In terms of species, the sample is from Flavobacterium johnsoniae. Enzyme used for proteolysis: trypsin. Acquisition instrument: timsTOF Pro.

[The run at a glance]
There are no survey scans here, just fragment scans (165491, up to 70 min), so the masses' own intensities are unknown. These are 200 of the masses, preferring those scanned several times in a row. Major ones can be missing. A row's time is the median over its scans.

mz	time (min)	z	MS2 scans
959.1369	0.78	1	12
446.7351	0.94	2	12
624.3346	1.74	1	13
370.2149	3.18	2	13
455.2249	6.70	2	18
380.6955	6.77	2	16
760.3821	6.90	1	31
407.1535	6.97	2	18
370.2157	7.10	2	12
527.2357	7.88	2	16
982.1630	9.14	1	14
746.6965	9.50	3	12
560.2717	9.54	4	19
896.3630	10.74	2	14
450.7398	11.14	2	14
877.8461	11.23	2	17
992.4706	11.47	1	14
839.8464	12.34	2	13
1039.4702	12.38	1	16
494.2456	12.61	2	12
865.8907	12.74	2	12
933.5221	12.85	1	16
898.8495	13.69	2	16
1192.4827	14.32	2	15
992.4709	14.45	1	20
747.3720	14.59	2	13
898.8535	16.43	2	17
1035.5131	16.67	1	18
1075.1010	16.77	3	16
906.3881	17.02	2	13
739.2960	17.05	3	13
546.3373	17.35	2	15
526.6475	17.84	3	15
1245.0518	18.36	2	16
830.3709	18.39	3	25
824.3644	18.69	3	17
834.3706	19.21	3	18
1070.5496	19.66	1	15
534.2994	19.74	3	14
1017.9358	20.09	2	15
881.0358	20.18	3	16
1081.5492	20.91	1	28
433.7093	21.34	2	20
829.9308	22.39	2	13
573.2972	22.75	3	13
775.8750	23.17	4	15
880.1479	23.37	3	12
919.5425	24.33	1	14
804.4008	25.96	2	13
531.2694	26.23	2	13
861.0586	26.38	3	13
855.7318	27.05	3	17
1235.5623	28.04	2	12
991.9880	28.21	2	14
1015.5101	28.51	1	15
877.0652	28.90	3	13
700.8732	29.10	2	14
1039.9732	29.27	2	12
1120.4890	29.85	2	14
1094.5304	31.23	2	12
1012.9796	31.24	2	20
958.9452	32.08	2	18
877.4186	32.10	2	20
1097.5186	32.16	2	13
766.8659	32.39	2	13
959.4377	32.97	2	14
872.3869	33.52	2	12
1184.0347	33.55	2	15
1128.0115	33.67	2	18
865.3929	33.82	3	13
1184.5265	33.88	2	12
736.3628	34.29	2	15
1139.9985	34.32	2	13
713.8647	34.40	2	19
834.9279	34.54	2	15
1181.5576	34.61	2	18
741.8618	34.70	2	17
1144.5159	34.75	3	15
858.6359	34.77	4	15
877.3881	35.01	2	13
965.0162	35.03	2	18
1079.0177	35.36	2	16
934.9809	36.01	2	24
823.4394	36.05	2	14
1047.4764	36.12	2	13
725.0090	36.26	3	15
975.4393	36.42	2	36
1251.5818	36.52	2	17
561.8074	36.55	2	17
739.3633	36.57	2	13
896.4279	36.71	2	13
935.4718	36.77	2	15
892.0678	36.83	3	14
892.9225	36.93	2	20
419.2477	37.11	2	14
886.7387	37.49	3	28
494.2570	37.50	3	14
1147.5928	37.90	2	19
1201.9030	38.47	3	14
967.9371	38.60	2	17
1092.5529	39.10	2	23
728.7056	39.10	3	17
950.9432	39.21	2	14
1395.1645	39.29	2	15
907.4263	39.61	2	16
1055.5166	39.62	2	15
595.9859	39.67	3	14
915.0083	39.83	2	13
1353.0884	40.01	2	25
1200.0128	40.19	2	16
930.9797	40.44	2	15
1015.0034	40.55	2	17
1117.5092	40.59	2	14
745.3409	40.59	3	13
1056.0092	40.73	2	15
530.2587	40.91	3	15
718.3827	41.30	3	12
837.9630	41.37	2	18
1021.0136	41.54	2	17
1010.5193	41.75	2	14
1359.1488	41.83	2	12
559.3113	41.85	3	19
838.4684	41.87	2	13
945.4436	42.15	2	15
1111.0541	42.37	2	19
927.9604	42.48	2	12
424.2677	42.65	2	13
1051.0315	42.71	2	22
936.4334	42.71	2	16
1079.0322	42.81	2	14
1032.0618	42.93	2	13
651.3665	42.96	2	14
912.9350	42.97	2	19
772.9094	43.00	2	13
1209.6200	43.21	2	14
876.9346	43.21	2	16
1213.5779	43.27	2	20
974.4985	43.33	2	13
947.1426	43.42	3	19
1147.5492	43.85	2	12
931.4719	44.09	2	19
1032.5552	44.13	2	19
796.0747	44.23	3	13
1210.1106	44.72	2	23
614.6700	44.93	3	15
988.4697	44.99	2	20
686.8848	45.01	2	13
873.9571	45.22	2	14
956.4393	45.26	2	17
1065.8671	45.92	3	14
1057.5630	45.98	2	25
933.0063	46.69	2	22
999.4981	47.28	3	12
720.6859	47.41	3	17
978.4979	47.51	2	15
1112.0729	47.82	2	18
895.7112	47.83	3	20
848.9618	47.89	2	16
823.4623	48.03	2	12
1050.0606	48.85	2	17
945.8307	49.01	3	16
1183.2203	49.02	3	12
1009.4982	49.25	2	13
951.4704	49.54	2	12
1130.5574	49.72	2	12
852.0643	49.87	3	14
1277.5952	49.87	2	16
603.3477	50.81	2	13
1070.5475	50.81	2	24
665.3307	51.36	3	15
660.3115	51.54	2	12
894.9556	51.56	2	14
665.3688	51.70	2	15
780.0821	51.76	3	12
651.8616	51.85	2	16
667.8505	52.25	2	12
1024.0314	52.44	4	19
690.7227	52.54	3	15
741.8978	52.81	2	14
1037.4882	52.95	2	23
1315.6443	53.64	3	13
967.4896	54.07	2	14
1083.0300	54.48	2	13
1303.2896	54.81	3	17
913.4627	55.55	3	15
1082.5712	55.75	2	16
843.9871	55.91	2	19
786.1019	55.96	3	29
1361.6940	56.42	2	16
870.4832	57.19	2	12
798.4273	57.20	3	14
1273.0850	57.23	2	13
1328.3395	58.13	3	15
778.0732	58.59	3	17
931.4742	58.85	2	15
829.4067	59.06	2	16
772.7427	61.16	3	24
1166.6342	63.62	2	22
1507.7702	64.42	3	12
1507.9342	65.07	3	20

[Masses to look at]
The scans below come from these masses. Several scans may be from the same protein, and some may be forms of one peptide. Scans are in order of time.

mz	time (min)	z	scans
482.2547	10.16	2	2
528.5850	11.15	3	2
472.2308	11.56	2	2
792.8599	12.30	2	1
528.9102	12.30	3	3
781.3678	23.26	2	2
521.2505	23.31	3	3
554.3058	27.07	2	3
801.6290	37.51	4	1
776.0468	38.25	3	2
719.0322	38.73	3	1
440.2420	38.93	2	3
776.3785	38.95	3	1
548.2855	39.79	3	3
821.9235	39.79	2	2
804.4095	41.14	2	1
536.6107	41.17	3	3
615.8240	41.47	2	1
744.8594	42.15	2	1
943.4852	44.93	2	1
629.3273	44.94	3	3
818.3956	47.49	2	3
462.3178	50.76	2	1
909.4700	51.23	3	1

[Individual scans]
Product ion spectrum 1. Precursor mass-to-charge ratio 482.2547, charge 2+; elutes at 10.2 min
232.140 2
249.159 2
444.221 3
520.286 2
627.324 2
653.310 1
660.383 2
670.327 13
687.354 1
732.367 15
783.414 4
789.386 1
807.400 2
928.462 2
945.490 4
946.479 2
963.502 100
Best match: YISRPDGR - very strong, 99%
What each peak is: precursor 963.502; b6 732.367; y6-NH3 670.327; y7-NH3 783.414; y4 444.221; a2 249.159; b4 520.286; y2 232.140; b7 789.386; y6 687.354

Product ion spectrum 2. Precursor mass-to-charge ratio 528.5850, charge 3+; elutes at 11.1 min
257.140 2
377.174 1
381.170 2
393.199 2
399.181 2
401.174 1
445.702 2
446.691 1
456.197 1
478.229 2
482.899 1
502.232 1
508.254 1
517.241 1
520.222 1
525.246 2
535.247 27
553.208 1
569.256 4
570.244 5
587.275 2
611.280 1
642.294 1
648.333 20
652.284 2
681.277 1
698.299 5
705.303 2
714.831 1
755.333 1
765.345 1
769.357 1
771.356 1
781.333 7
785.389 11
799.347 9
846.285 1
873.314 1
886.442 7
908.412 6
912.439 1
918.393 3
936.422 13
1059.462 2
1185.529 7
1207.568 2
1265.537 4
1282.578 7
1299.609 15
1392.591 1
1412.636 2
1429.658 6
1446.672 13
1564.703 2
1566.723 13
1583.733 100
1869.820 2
Best match: HFNGNQTHIGTSDR - very strong, 99%
What each peak is: precursor 1583.733; y5 535.247; y6 648.333; y12 1299.609; y13 1446.672; b8 936.422; y7 785.389; b7 799.347; y12-NH3 1282.578; b7-H2O 781.333; y8 886.442; a8 908.412; y13-NH3 1429.658; b6 698.299; b5 570.244; b8-H2O 918.393; y4 478.229; b3-H2O 381.170; b3 399.181; b9^2+ 525.246; a2 257.140; b11 1207.568; b13^2+ 705.303; y7^2+ 393.199; y5-H2O 517.241; b4 456.197; a7 771.356; y3 377.174; b6-NH3 681.277; y13-H2O^2+ 714.831; b13-NH3 1392.591; b5-NH3 553.208; y13^3+ 482.899

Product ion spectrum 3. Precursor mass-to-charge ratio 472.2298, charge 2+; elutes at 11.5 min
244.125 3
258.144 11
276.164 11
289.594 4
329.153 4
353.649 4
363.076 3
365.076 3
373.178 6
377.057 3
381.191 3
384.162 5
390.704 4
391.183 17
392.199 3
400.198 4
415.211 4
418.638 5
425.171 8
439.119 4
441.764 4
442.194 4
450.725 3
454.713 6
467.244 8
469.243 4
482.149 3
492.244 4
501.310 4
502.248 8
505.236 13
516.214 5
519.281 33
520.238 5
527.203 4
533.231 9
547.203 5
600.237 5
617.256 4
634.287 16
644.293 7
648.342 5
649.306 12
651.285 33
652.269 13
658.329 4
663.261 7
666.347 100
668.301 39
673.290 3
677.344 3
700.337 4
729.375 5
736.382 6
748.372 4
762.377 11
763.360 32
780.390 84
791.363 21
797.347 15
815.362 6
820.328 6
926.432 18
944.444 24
Best match: YNFKDEK - very strong, 99%
What each peak is: y5 666.347; y6 780.390; b5 668.301; y4 519.281; b5-NH3 651.285; y6-NH3 763.360; y3 391.183; b6 797.347; y6-H2O 762.377; y2-H2O 258.144; y4-NH3 502.248; y5-H2O 648.342; internal FKDE 520.238

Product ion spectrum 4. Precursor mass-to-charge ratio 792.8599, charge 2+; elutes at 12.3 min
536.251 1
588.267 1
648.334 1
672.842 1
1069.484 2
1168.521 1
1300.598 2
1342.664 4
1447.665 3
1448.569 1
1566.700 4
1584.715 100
Relative to scan 2, this peptide measures about 0.97 Da heavier. Shared peaks include scan 2's y6. Moved by the same mass: that scan's y12 to 1300.598, y13 to 1447.665.
Best match: HFN(+0.98)GNQTHIGTSDR - weak, 50%; else something unlisted - weak, 50%
What each peak is: precursor 1584.715; y13 1447.665; y12 1300.598; y6 648.334; y11-NH3 1168.521

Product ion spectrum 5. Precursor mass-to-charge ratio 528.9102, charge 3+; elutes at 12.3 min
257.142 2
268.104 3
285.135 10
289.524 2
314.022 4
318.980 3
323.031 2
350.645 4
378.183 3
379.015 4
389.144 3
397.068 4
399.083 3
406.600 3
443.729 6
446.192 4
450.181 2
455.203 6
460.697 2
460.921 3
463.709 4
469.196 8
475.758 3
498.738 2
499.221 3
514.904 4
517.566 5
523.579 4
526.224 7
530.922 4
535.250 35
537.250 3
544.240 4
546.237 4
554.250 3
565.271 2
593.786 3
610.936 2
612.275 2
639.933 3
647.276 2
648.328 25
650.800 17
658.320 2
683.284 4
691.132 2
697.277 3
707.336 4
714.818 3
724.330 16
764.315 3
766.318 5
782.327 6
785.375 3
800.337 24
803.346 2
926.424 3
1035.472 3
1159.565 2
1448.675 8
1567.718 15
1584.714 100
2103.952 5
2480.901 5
Best match: HFNGNQ(+0.98)THIGTSDR - weak, 50%; else HFNGN(+0.98)QTHIGTSDR - weak, 40%; else HFN(+0.98)GNQTHIGTSDR - very weak, 10%
Localization is not certain.
What each peak is (top candidate): precursor 1584.714; y5 535.250; y6 648.328; b7 800.337; y12^2+ 650.800; y13^2+ 724.330; b2 285.135; b8^2+ 469.196; y8^2+ 443.729; b7-H2O 782.327; y7 785.375; b10^2+ 554.250; y11^2+ 593.786; y10^2+ 565.271; a2 257.142

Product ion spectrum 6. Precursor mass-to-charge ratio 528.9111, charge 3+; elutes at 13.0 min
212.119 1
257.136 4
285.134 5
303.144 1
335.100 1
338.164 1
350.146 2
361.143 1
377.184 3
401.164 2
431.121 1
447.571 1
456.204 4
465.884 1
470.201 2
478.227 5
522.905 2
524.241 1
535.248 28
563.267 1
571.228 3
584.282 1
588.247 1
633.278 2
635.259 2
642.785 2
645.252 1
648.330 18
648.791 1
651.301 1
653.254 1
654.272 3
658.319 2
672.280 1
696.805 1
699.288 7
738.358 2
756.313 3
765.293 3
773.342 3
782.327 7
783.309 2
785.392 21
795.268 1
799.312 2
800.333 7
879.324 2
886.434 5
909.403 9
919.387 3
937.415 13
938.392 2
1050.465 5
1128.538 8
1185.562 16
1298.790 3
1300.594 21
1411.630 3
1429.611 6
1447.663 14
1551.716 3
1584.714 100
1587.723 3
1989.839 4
Relative to scan 2, this peptide measures about 0.98 Da heavier. The peaks in common include scan 2's y3, y4, y5, y6, y7 and y8. Moved by the same mass: scan 2's b5 to 571.228, b6 to 699.288, b7 to 800.333, y12 to 1300.594, y13 to 1447.663.
Best match: HFN(+0.98)GNQTHIGTSDR - strong, 95%
What each peak is: precursor 1584.714; y5 535.248; y7 785.392; y12 1300.594; y6 648.330; y11 1185.562; y13 1447.663; y10 1128.538; b7 800.333; b6 699.288; b7-H2O 782.327; y4 478.227; y8 886.434; b2 285.134; b9 1050.465; a2 257.136; b8-H2O 919.387; b5 571.228; y3 377.184; b7-NH3 783.309; precursor-H2O^3+ 522.905; b6^2+ 350.146; y11-H2O^2+ 584.282; b13-H2O^2+ 696.805

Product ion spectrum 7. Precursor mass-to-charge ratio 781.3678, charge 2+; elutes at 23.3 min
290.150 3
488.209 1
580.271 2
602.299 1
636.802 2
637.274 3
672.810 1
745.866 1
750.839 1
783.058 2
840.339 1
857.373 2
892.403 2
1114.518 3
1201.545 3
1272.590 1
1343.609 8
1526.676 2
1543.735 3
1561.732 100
Best match: AFAASEKNYEFER - very strong, 99%
What each peak is: precursor 1561.732; y11 1343.609; y8 1114.518; y9 1201.545; b3 290.150; y4 580.271; y6 857.373; y10^2+ 636.802; y10 1272.590; y6-NH3 840.339

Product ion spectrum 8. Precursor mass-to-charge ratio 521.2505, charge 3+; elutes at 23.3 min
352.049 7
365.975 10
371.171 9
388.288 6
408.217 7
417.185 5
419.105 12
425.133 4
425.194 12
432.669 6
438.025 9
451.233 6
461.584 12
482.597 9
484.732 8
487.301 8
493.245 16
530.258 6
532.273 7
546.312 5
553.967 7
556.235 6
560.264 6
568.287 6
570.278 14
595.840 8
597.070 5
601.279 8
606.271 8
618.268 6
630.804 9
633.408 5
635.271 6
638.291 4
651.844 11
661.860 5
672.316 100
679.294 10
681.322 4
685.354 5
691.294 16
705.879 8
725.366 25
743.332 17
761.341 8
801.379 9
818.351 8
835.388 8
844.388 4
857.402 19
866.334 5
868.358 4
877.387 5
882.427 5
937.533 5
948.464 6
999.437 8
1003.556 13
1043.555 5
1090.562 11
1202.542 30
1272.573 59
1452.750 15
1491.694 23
Best match: AFAASEKNYEFER - very strong, 99%
What each peak is: y11^2+ 672.316; y10 1272.573; y5 743.332; y7^2+ 493.245; b8-H2O 801.379; y9^2+ 601.279; y7-NH3^2+ 484.732; y3 451.233

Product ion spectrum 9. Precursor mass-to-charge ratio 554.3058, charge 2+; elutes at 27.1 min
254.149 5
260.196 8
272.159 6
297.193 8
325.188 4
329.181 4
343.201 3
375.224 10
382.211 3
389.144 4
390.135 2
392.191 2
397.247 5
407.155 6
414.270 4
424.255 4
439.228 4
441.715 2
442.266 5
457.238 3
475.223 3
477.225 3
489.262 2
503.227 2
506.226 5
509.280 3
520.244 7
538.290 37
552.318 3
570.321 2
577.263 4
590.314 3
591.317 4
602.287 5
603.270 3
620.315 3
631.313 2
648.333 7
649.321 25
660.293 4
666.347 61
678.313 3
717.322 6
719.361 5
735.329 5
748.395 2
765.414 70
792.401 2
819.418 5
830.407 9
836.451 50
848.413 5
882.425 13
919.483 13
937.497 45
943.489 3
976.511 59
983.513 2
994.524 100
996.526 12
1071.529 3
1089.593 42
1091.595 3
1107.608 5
Best match: IGTAVQYDLK - very strong, 99%
What each peak is: y9 994.524; y6 765.414; y5 666.347; y9-H2O 976.511; y7 836.451; y8 937.497; y4 538.290; y5-NH3 649.321; y8-H2O 919.483; y3 375.224; b8-H2O 830.407; y2 260.196; y5-H2O 648.333; internal QYDL 520.244; internal QYD 407.155; b3 272.159; internal VQYD 506.226; b8 848.413; precursor 1107.608; b3-H2O 254.149; b5 442.266; y7-NH3 819.418; b5-H2O 424.255; a5 414.270; internal GTAV 329.181; b4-H2O 325.188; b4 343.201; b9-H2O 943.489; b6-H2O 552.318; b6 570.321; y6-NH3 748.395

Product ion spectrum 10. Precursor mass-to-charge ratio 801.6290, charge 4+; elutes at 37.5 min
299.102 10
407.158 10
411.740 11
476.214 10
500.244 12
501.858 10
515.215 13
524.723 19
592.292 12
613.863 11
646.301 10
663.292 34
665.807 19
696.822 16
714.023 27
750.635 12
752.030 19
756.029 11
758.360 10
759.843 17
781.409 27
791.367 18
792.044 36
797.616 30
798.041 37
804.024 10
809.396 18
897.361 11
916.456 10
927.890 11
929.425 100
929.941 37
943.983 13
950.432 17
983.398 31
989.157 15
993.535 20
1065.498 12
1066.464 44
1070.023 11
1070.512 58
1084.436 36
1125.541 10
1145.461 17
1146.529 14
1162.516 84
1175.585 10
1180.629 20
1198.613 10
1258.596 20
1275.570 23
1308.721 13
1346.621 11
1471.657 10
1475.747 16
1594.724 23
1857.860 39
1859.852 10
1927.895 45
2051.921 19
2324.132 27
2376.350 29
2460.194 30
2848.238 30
Best match: RDDIYSSNNPLAPDDFSTPAFSQHHLMK - weak, 60%; else something unlisted - weak, 40%
What each peak is: y16^2+ 929.425; b10 1162.516; y16 1857.860; b9-NH3^2+ 524.723; b4 500.244; y19^2+ 1070.023; b12 1346.621; b8^2+ 476.214

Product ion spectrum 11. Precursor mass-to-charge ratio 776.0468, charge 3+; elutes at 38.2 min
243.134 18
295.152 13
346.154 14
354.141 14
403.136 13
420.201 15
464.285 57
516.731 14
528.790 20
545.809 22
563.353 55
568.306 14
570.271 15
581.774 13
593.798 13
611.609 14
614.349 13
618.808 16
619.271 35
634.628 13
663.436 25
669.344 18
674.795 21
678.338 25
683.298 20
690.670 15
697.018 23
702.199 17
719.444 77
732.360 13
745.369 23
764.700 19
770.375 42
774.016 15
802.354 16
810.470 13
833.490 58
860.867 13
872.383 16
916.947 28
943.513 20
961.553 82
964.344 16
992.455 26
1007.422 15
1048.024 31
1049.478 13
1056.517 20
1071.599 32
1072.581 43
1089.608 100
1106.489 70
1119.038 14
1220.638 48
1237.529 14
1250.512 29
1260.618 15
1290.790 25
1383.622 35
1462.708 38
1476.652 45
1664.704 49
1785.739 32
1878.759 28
Best match: VDYVHSYQGGMQQNGVVFGLK - very strong, 99%
What each peak is: y10 1089.608; y9 961.553; y7 719.444; b10 1106.489; y8 833.490; y4 464.285; y5 563.353; b15 1664.704; y11 1220.638; y10-NH3 1072.581; precursor-NH3^3+ 770.375; b11^2+ 619.271; y19-NH3^2+ 1048.024; y17-NH3^2+ 916.947; b8 992.455; b12-NH3^2+ 674.795; y19^2+ 1056.517; b12^2+ 683.298; y12-NH3 1260.618; b11 1237.529; b9-NH3^2+ 516.731; b9 1049.478

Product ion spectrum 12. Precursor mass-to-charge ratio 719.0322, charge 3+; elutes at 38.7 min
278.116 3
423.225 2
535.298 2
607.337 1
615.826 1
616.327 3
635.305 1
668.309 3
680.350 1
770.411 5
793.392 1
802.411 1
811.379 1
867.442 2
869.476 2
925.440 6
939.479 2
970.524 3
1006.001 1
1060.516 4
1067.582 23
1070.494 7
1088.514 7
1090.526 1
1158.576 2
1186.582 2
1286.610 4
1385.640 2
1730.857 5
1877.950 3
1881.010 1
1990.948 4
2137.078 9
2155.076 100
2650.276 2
Best match: YNFKDEKYPTVYLAFEK - very strong, 99%
What each peak is: precursor 2155.076; y9 1067.582; b8-H2O 1070.494; b8 1088.514; b7 925.440; y6 770.411; b16-H2O 1990.948; b10 1286.610; a8 1060.516; y15 1877.950; y8 970.524; b2 278.116; b5 668.309; y7 869.476; y15^2+ 939.479; y3 423.225; y10^2+ 615.826; b10-NH3^2+ 635.305; y13-NH3^2+ 793.392; y5 607.337

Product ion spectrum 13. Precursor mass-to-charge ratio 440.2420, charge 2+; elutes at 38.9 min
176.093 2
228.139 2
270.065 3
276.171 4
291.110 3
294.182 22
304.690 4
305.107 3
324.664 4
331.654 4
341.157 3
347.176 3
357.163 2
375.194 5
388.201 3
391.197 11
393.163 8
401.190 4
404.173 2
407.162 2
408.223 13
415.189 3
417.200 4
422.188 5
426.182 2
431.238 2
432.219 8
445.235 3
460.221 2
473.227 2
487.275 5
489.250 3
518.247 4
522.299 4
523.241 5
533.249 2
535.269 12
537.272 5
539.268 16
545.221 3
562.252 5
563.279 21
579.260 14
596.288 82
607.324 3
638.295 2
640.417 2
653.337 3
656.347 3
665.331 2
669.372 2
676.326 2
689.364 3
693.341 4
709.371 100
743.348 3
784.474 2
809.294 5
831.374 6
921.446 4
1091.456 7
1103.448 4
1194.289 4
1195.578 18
Best match: GILGMNFK - very strong, 99%
What each peak is: y6 709.371; y5 596.288; y2 294.182; y4 539.268; y5-NH3 579.260; y3 408.223; y3-NH3 391.197; internal MNF 393.163; y2-H2O 276.171; precursor-H2O^2+ 431.238

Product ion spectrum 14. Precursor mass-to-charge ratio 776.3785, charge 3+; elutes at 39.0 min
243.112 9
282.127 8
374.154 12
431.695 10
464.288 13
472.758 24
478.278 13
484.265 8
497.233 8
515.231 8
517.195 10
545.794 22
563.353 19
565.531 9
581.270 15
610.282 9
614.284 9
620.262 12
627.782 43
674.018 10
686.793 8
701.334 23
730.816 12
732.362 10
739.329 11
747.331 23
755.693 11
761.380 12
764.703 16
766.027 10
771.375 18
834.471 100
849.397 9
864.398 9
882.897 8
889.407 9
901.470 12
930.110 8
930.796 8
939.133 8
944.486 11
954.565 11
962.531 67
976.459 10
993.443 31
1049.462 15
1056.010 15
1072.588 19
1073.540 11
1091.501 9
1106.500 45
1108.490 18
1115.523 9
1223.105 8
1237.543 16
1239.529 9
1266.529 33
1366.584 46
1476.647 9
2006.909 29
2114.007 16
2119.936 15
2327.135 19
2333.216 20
Against scan 11, the neutral mass is about 1.00 Da heavier. Shared peaks include that scan's b9, b10, b11, y4 and y5. Shifted by that mass: scan 11's y8 to 834.471, y9 to 962.531.
Best match: VDYVHSYQGGMQQN(+0.98)GVVFGLK - strong, 95%
What each peak is: y8 834.471; y9 962.531; b10 1106.500; b6 701.334; b13^2+ 747.331; y10^2+ 545.794; y5 563.353; b11 1237.543; b9 1049.462; y4 464.288; y14^2+ 732.362; b13-NH3 1476.647; b7 864.398; b5 614.284; b16^2+ 882.897

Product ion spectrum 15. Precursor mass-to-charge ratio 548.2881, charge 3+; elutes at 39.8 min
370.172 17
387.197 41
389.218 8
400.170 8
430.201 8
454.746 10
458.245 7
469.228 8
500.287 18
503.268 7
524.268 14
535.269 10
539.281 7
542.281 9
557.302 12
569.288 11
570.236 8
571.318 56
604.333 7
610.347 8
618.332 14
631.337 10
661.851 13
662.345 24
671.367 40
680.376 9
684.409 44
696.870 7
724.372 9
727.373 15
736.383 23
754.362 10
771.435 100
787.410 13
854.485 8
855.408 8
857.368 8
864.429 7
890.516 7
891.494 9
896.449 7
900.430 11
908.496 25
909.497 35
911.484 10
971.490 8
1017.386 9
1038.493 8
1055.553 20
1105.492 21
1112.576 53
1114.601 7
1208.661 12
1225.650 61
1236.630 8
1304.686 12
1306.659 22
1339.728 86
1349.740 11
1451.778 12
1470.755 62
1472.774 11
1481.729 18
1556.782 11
Best match: ATMNLGFHSLAIPDR - very strong, 99%
What each peak is: y7 771.435; y12 1339.728; y13 1470.755; y11 1225.650; y5 571.318; y10 1112.576; y6 684.409; y3 387.197; y8 908.496; y9 1055.553; y4 500.287; y3-NH3 370.172; y13-NH3^2+ 727.373; y12-NH3^2+ 661.851; y11-NH3 1208.661; y8^2+ 454.746; precursor-H2O^3+ 542.281; b4-H2O 400.170; y11-H2O^2+ 604.333

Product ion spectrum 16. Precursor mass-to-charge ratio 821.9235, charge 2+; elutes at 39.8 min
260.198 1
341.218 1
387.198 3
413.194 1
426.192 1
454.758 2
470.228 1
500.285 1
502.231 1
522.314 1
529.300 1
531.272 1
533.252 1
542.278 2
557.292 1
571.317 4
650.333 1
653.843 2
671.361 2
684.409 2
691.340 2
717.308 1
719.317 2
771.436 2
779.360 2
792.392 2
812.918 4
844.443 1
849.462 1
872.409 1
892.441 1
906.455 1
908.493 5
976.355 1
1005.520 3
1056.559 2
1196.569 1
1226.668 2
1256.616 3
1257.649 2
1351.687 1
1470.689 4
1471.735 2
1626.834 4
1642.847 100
Same neutral mass as scan 15, in a different charge state and at about the same time. Shared peaks include that scan's y3, y4, y5, y6, y7, y8 and y8^2+.
Best match: ATMNLGFHSLAIPDR - strong, 90%
What each peak is: precursor 1642.847; y8 908.493; y5 571.317; precursor-H2O^2+ 812.918; y3 387.198; y8^2+ 454.758; y7 771.436; y6 684.409; y4 500.285; b8 872.409

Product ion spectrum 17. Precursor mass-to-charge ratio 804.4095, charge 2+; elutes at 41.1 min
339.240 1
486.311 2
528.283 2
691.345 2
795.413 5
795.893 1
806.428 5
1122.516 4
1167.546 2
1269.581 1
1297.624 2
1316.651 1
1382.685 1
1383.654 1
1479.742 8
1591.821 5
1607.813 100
Best match: KPLFNTTDYSFFK - very strong, 99%
What each peak is: precursor 1607.813; y12 1479.742; precursor-H2O^2+ 795.413; y9 1122.516; b11-NH3 1297.624; b4 486.311; y5 691.345; y4 528.283; y10 1269.581; precursor-NH3^2+ 795.893; b3 339.240; y11 1382.685

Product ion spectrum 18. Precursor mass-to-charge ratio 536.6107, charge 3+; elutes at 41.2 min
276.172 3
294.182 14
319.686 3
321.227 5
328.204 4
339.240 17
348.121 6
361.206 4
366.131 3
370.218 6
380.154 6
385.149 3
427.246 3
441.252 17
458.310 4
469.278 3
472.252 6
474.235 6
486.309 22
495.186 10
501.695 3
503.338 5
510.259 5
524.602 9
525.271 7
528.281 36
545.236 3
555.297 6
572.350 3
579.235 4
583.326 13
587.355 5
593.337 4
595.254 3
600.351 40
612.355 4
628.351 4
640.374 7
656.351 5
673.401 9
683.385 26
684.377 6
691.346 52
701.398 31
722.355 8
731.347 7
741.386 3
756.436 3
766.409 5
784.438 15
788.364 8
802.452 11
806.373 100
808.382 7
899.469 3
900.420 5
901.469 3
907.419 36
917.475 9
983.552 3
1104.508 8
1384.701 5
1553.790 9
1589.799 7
Same neutral mass as scan 17, at another charge and at about the same time. The peaks in common include that scan's b3, b4, y4 and y5.
Best match: KPLFNTTDYSFFK - very strong, 99%
What each peak is: y6 806.373; y5 691.346; b5 600.351; y7 907.419; y4 528.281; b6 701.398; b6-H2O 683.385; b4 486.309; b3 339.240; y3 441.252; b7-H2O 784.438; y2 294.182; b5-NH3 583.326; b7 802.452; b8 917.475; a6 673.401; b12-H2O^2+ 722.355; y9-H2O 1104.508; y6-H2O 788.364; internal DYS-H2O 348.121; b6-NH3 684.377; b3-H2O 321.227; a4 458.310; y2-H2O 276.172; internal DYS 366.131; internal YSFF 545.236; b8-H2O 899.469; b4-NH3 469.278

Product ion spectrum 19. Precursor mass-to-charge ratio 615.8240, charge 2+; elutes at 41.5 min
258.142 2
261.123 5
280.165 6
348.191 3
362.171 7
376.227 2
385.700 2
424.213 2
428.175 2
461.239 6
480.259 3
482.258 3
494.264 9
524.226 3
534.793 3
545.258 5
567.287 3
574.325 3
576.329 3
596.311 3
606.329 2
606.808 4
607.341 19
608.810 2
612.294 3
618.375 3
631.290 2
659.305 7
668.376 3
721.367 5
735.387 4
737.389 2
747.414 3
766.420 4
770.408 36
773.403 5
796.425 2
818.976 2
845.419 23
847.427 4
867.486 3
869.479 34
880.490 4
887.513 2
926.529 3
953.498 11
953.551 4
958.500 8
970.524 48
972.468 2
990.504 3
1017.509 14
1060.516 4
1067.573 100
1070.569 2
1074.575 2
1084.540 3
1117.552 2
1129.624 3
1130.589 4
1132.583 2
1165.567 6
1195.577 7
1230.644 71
Relative to scan 12, this peptide measures about 924.44 Da lighter. Recurring here: that scan's y5, y6, y7, y8 and y9. Shifted by that mass: that scan's b10 to 362.171 (b3 here).
Best match: YPTVYLAFEK - very strong, 99%
What each peak is: y9 1067.573; precursor 1230.644; y8 970.524; y6 770.408; y7 869.479; y5 607.341; y8-NH3 953.498; y4 494.264; b3 362.171; b4 461.239; b2 261.123; precursor-H2O^2+ 606.808; b9 1084.540; internal YLA 348.191; internal PTVYL 574.325; b6 737.389; y2-H2O 258.142

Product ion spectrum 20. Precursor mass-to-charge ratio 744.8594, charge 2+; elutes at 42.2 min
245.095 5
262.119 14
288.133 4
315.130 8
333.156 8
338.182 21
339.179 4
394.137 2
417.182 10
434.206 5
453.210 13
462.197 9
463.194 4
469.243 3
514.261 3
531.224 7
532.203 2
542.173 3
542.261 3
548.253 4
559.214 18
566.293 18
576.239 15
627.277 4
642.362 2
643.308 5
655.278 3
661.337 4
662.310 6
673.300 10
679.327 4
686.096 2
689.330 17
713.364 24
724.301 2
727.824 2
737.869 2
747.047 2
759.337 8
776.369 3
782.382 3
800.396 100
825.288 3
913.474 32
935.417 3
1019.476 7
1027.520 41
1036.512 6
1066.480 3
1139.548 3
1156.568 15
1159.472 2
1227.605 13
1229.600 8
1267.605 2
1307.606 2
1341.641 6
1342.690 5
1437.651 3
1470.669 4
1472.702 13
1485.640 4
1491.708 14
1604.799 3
Best match: FNAENISFIDYR - very strong, 99%
What each peak is: y6 800.396; y8 1027.520; y7 913.474; y5 713.364; y2 338.182; y4 566.293; b5-NH3 559.214; b6 689.330; b5 576.239; y9 1156.568; b2 262.119; y10 1227.605; y3 453.210; b4 462.197; internal NAE 315.130; b3 333.156; b7-NH3 759.337; b9-NH3 1019.476; y11-H2O^2+ 662.310; b9 1036.512; y11 1341.641; b2-NH3 245.095; a4 434.206; b7 776.369; y9-NH3 1139.548; y8^2+ 514.261; y6-H2O 782.382

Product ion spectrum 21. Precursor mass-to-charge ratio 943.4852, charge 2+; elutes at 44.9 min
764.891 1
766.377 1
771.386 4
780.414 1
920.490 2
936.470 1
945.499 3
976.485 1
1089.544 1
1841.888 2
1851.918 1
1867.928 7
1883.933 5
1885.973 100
Best match: KPYTEFTVGLDNLGFGK - weak, 60%; else something unlisted - weak, 40%
What each peak is: precursor 1885.973; y9 920.490; b6 766.377

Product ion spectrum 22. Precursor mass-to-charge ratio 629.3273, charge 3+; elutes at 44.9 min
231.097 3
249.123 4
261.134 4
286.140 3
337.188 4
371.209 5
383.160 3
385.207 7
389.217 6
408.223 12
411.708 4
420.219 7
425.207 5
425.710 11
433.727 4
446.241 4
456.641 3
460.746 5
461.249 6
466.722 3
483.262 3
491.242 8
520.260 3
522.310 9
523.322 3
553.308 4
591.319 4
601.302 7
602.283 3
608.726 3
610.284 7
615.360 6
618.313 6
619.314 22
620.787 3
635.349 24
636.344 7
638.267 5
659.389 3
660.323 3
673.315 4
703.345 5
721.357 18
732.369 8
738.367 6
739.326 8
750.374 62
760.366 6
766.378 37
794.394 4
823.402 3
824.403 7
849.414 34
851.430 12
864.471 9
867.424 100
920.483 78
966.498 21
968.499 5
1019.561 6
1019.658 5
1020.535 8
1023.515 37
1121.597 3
Best match: KPYTEFTVGLDNLGFGK - very strong, 99%
What each peak is: b7 867.424; y9 920.483; y7 750.374; b9 1023.515; b6 766.378; b7-H2O 849.414; y6 635.349; b5 619.314; b8 966.498; y4 408.223; b7-NH3^2+ 425.710; internal PYTEFT 739.326; y7-H2O 732.369; internal VGLD 385.207; b5-H2O 601.302; y6-NH3 618.313; y10 1019.561; b3 389.217; y9^2+ 13C 461.249; y9^2+ 460.746; b3-H2O 371.209; b7-H2O^2+ 425.207; internal FT 249.123; internal TE 231.097; b5-NH3 602.283; internal GLD 286.140

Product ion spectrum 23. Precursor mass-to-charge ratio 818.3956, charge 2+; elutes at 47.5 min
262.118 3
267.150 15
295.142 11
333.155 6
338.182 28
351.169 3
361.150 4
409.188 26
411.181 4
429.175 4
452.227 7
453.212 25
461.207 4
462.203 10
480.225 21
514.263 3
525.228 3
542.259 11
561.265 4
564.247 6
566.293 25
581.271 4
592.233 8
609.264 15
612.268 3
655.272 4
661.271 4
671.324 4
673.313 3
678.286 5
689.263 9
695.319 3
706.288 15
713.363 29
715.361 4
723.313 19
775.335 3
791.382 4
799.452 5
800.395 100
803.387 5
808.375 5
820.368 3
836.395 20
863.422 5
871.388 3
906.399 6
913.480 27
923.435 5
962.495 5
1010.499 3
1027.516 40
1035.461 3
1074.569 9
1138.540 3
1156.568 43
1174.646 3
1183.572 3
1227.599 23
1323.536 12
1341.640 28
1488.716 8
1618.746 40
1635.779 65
Compared with scan 20, this peptide measures about 147.07 Da heavier. Shared peaks include scan 20's y5, y6, y7, y8, y8^2+, y9, y10 and y11. Shifted by that mass: scan 20's b2 to 409.188 (b3 here), b3 to 480.225 (b4 here), b4 to 609.264 (b5 here), b5 to 723.313 (b6 here), b6 to 836.395 (b7 here).
Best match: FFNAENISFIDYR - very strong, 99%
What each peak is: y6 800.395; precursor 1635.779; y9 1156.568; y8 1027.516; y5 713.363; y11 1341.640; y2 338.182; y7 913.480; b3 409.188; y3 453.212; y4 566.293; y10 1227.599; b4 480.225; b7 836.395; b6 723.313; b6-NH3 706.288; a2 267.150; b5 609.264; b2 295.142; y12 1488.716; b5-NH3 592.233; a4 452.227; internal FNA 333.155; b8-NH3 906.399; b8 923.435; y11^2+ 671.324; a5 581.271; internal NAEN 429.175; b10 1183.572; y8-NH3 1010.499; y9-H2O 1138.540; y8^2+ 514.263; internal FN 262.118; a6 695.319

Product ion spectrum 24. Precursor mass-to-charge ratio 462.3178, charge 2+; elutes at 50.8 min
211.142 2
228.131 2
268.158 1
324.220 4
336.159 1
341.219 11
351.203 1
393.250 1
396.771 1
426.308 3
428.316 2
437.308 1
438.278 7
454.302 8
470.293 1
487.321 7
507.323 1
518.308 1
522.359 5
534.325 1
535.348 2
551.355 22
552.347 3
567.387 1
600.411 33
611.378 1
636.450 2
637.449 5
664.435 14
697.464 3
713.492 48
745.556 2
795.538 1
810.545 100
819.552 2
Best match: IPLLNLLK - strong, 95%
What each peak is: y7 810.545; y6 713.492; y5 600.411; b5 551.355; b6 664.435; internal LLN 341.219; internal LLNL 454.302; y4 487.321; b2 211.142; b4 437.308; y4-NH3 470.293; b5-NH3 534.325

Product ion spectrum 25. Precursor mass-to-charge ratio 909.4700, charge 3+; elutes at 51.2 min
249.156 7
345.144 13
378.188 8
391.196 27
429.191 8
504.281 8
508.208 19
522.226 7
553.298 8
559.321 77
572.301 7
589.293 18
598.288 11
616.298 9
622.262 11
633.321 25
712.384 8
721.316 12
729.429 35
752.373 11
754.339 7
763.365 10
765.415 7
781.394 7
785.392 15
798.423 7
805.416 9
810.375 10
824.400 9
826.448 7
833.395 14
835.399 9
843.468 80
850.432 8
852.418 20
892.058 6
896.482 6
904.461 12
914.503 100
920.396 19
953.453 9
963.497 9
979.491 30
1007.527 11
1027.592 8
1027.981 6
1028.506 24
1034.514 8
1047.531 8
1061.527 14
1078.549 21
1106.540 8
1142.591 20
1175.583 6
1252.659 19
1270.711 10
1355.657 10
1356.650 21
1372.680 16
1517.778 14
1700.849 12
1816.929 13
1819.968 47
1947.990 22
Best match: LYNLEFAQVNYTQDIANGINLNAK - strong, 90%
What each peak is: y9 914.503; y8 843.468; y5 559.321; y7 729.429; b8 979.491; b3 391.196; b5 633.321; b9 1078.549; y12-H2O 1252.659; y14-NH3 1517.778; b9-NH3 1061.527; b11 1355.657; b6-NH3 763.365; b5-NH3 616.298; y19^2+ 1047.531; b4 504.281; y10 1027.592; y8-NH3 826.448; a2 249.156; b10-NH3 1175.583

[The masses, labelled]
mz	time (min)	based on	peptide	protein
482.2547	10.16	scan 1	YISRPDGR	Carboxypeptidase-like regulatory domain-containing protein (A5FNP6)
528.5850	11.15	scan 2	HFNGNQTHIGTSDR	Carboxypeptidase-like regulatory domain-containing protein (A5FNP6)
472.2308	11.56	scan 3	YNFKDEK	Carboxypeptidase-like regulatory domain-containing protein (A5FNP6)
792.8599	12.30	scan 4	HFN(+0.98)GNQTHIGTSDR (uncertain)	Carboxypeptidase-like regulatory domain-containing protein (A5FNP6), if the peptide is right
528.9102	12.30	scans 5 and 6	HFN(+0.98)GNQTHIGTSDR	Carboxypeptidase-like regulatory domain-containing protein (A5FNP6)
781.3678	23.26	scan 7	AFAASEKNYEFER	Carboxypeptidase-like regulatory domain-containing protein (A5FNP6)
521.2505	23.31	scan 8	AFAASEKNYEFER	Carboxypeptidase-like regulatory domain-containing protein (A5FNP6)
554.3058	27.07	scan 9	IGTAVQYDLK	Carboxypeptidase-like regulatory domain-containing protein (A5FNP6)
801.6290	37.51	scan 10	RDDIYSSNNPLAPDDFSTPAFSQHHLMK (uncertain)	Carboxypeptidase-like regulatory domain-containing protein (A5FNP6), if the peptide is right
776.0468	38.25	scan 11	VDYVHSYQGGMQQNGVVFGLK	Carboxypeptidase-like regulatory domain-containing protein (A5FNP6)
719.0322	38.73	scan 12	YNFKDEKYPTVYLAFEK	Carboxypeptidase-like regulatory domain-containing protein (A5FNP6)
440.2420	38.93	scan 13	GILGMNFK	Carboxypeptidase-like regulatory domain-containing protein (A5FNP6)
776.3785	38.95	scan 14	VDYVHSYQGGMQQN(+0.98)GVVFGLK	Carboxypeptidase-like regulatory domain-containing protein (A5FNP6)
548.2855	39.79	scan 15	ATMNLGFHSLAIPDR	Carboxypeptidase-like regulatory domain-containing protein (A5FNP6)
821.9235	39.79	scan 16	ATMNLGFHSLAIPDR	Carboxypeptidase-like regulatory domain-containing protein (A5FNP6)
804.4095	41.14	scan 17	KPLFNTTDYSFFK	Carboxypeptidase-like regulatory domain-containing protein (A5FNP6)
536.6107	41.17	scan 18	KPLFNTTDYSFFK	Carboxypeptidase-like regulatory domain-containing protein (A5FNP6)
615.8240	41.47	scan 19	YPTVYLAFEK	Carboxypeptidase-like regulatory domain-containing protein (A5FNP6)
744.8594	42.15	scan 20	FNAENISFIDYR	Carboxypeptidase-like regulatory domain-containing protein (A5FNP6)
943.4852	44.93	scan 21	KPYTEFTVGLDNLGFGK (uncertain)	Carboxypeptidase-like regulatory domain-containing protein (A5FNP6), if the peptide is right
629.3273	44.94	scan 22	KPYTEFTVGLDNLGFGK	Carboxypeptidase-like regulatory domain-containing protein (A5FNP6)
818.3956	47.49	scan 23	FFNAENISFIDYR	Carboxypeptidase-like regulatory domain-containing protein (A5FNP6)
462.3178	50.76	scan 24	IPLLNLLK	Carboxypeptidase-like regulatory domain-containing protein (A5FNP6)
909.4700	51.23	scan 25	LYNLEFAQVNYTQDIANGINLNAK	Carboxypeptidase-like regulatory domain-containing protein (A5FNP6)

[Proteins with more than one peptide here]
- Scans 1, 2, 3, 5, 6, 7, 8, 9, 11, 12, 13, 14, 15, 16, 17, 18, 19, 20, 22, 23, 24 and 25: 16 peptides of Carboxypeptidase-like regulatory domain-containing protein (Fjoh_0129, A5FNP6). These scans cover residues 550-573, 580-592, 633-680, 685-692, 696-722, 758-797 and 803-823 of its 829 residues. Scans 4, 10 and 21 may belong here too.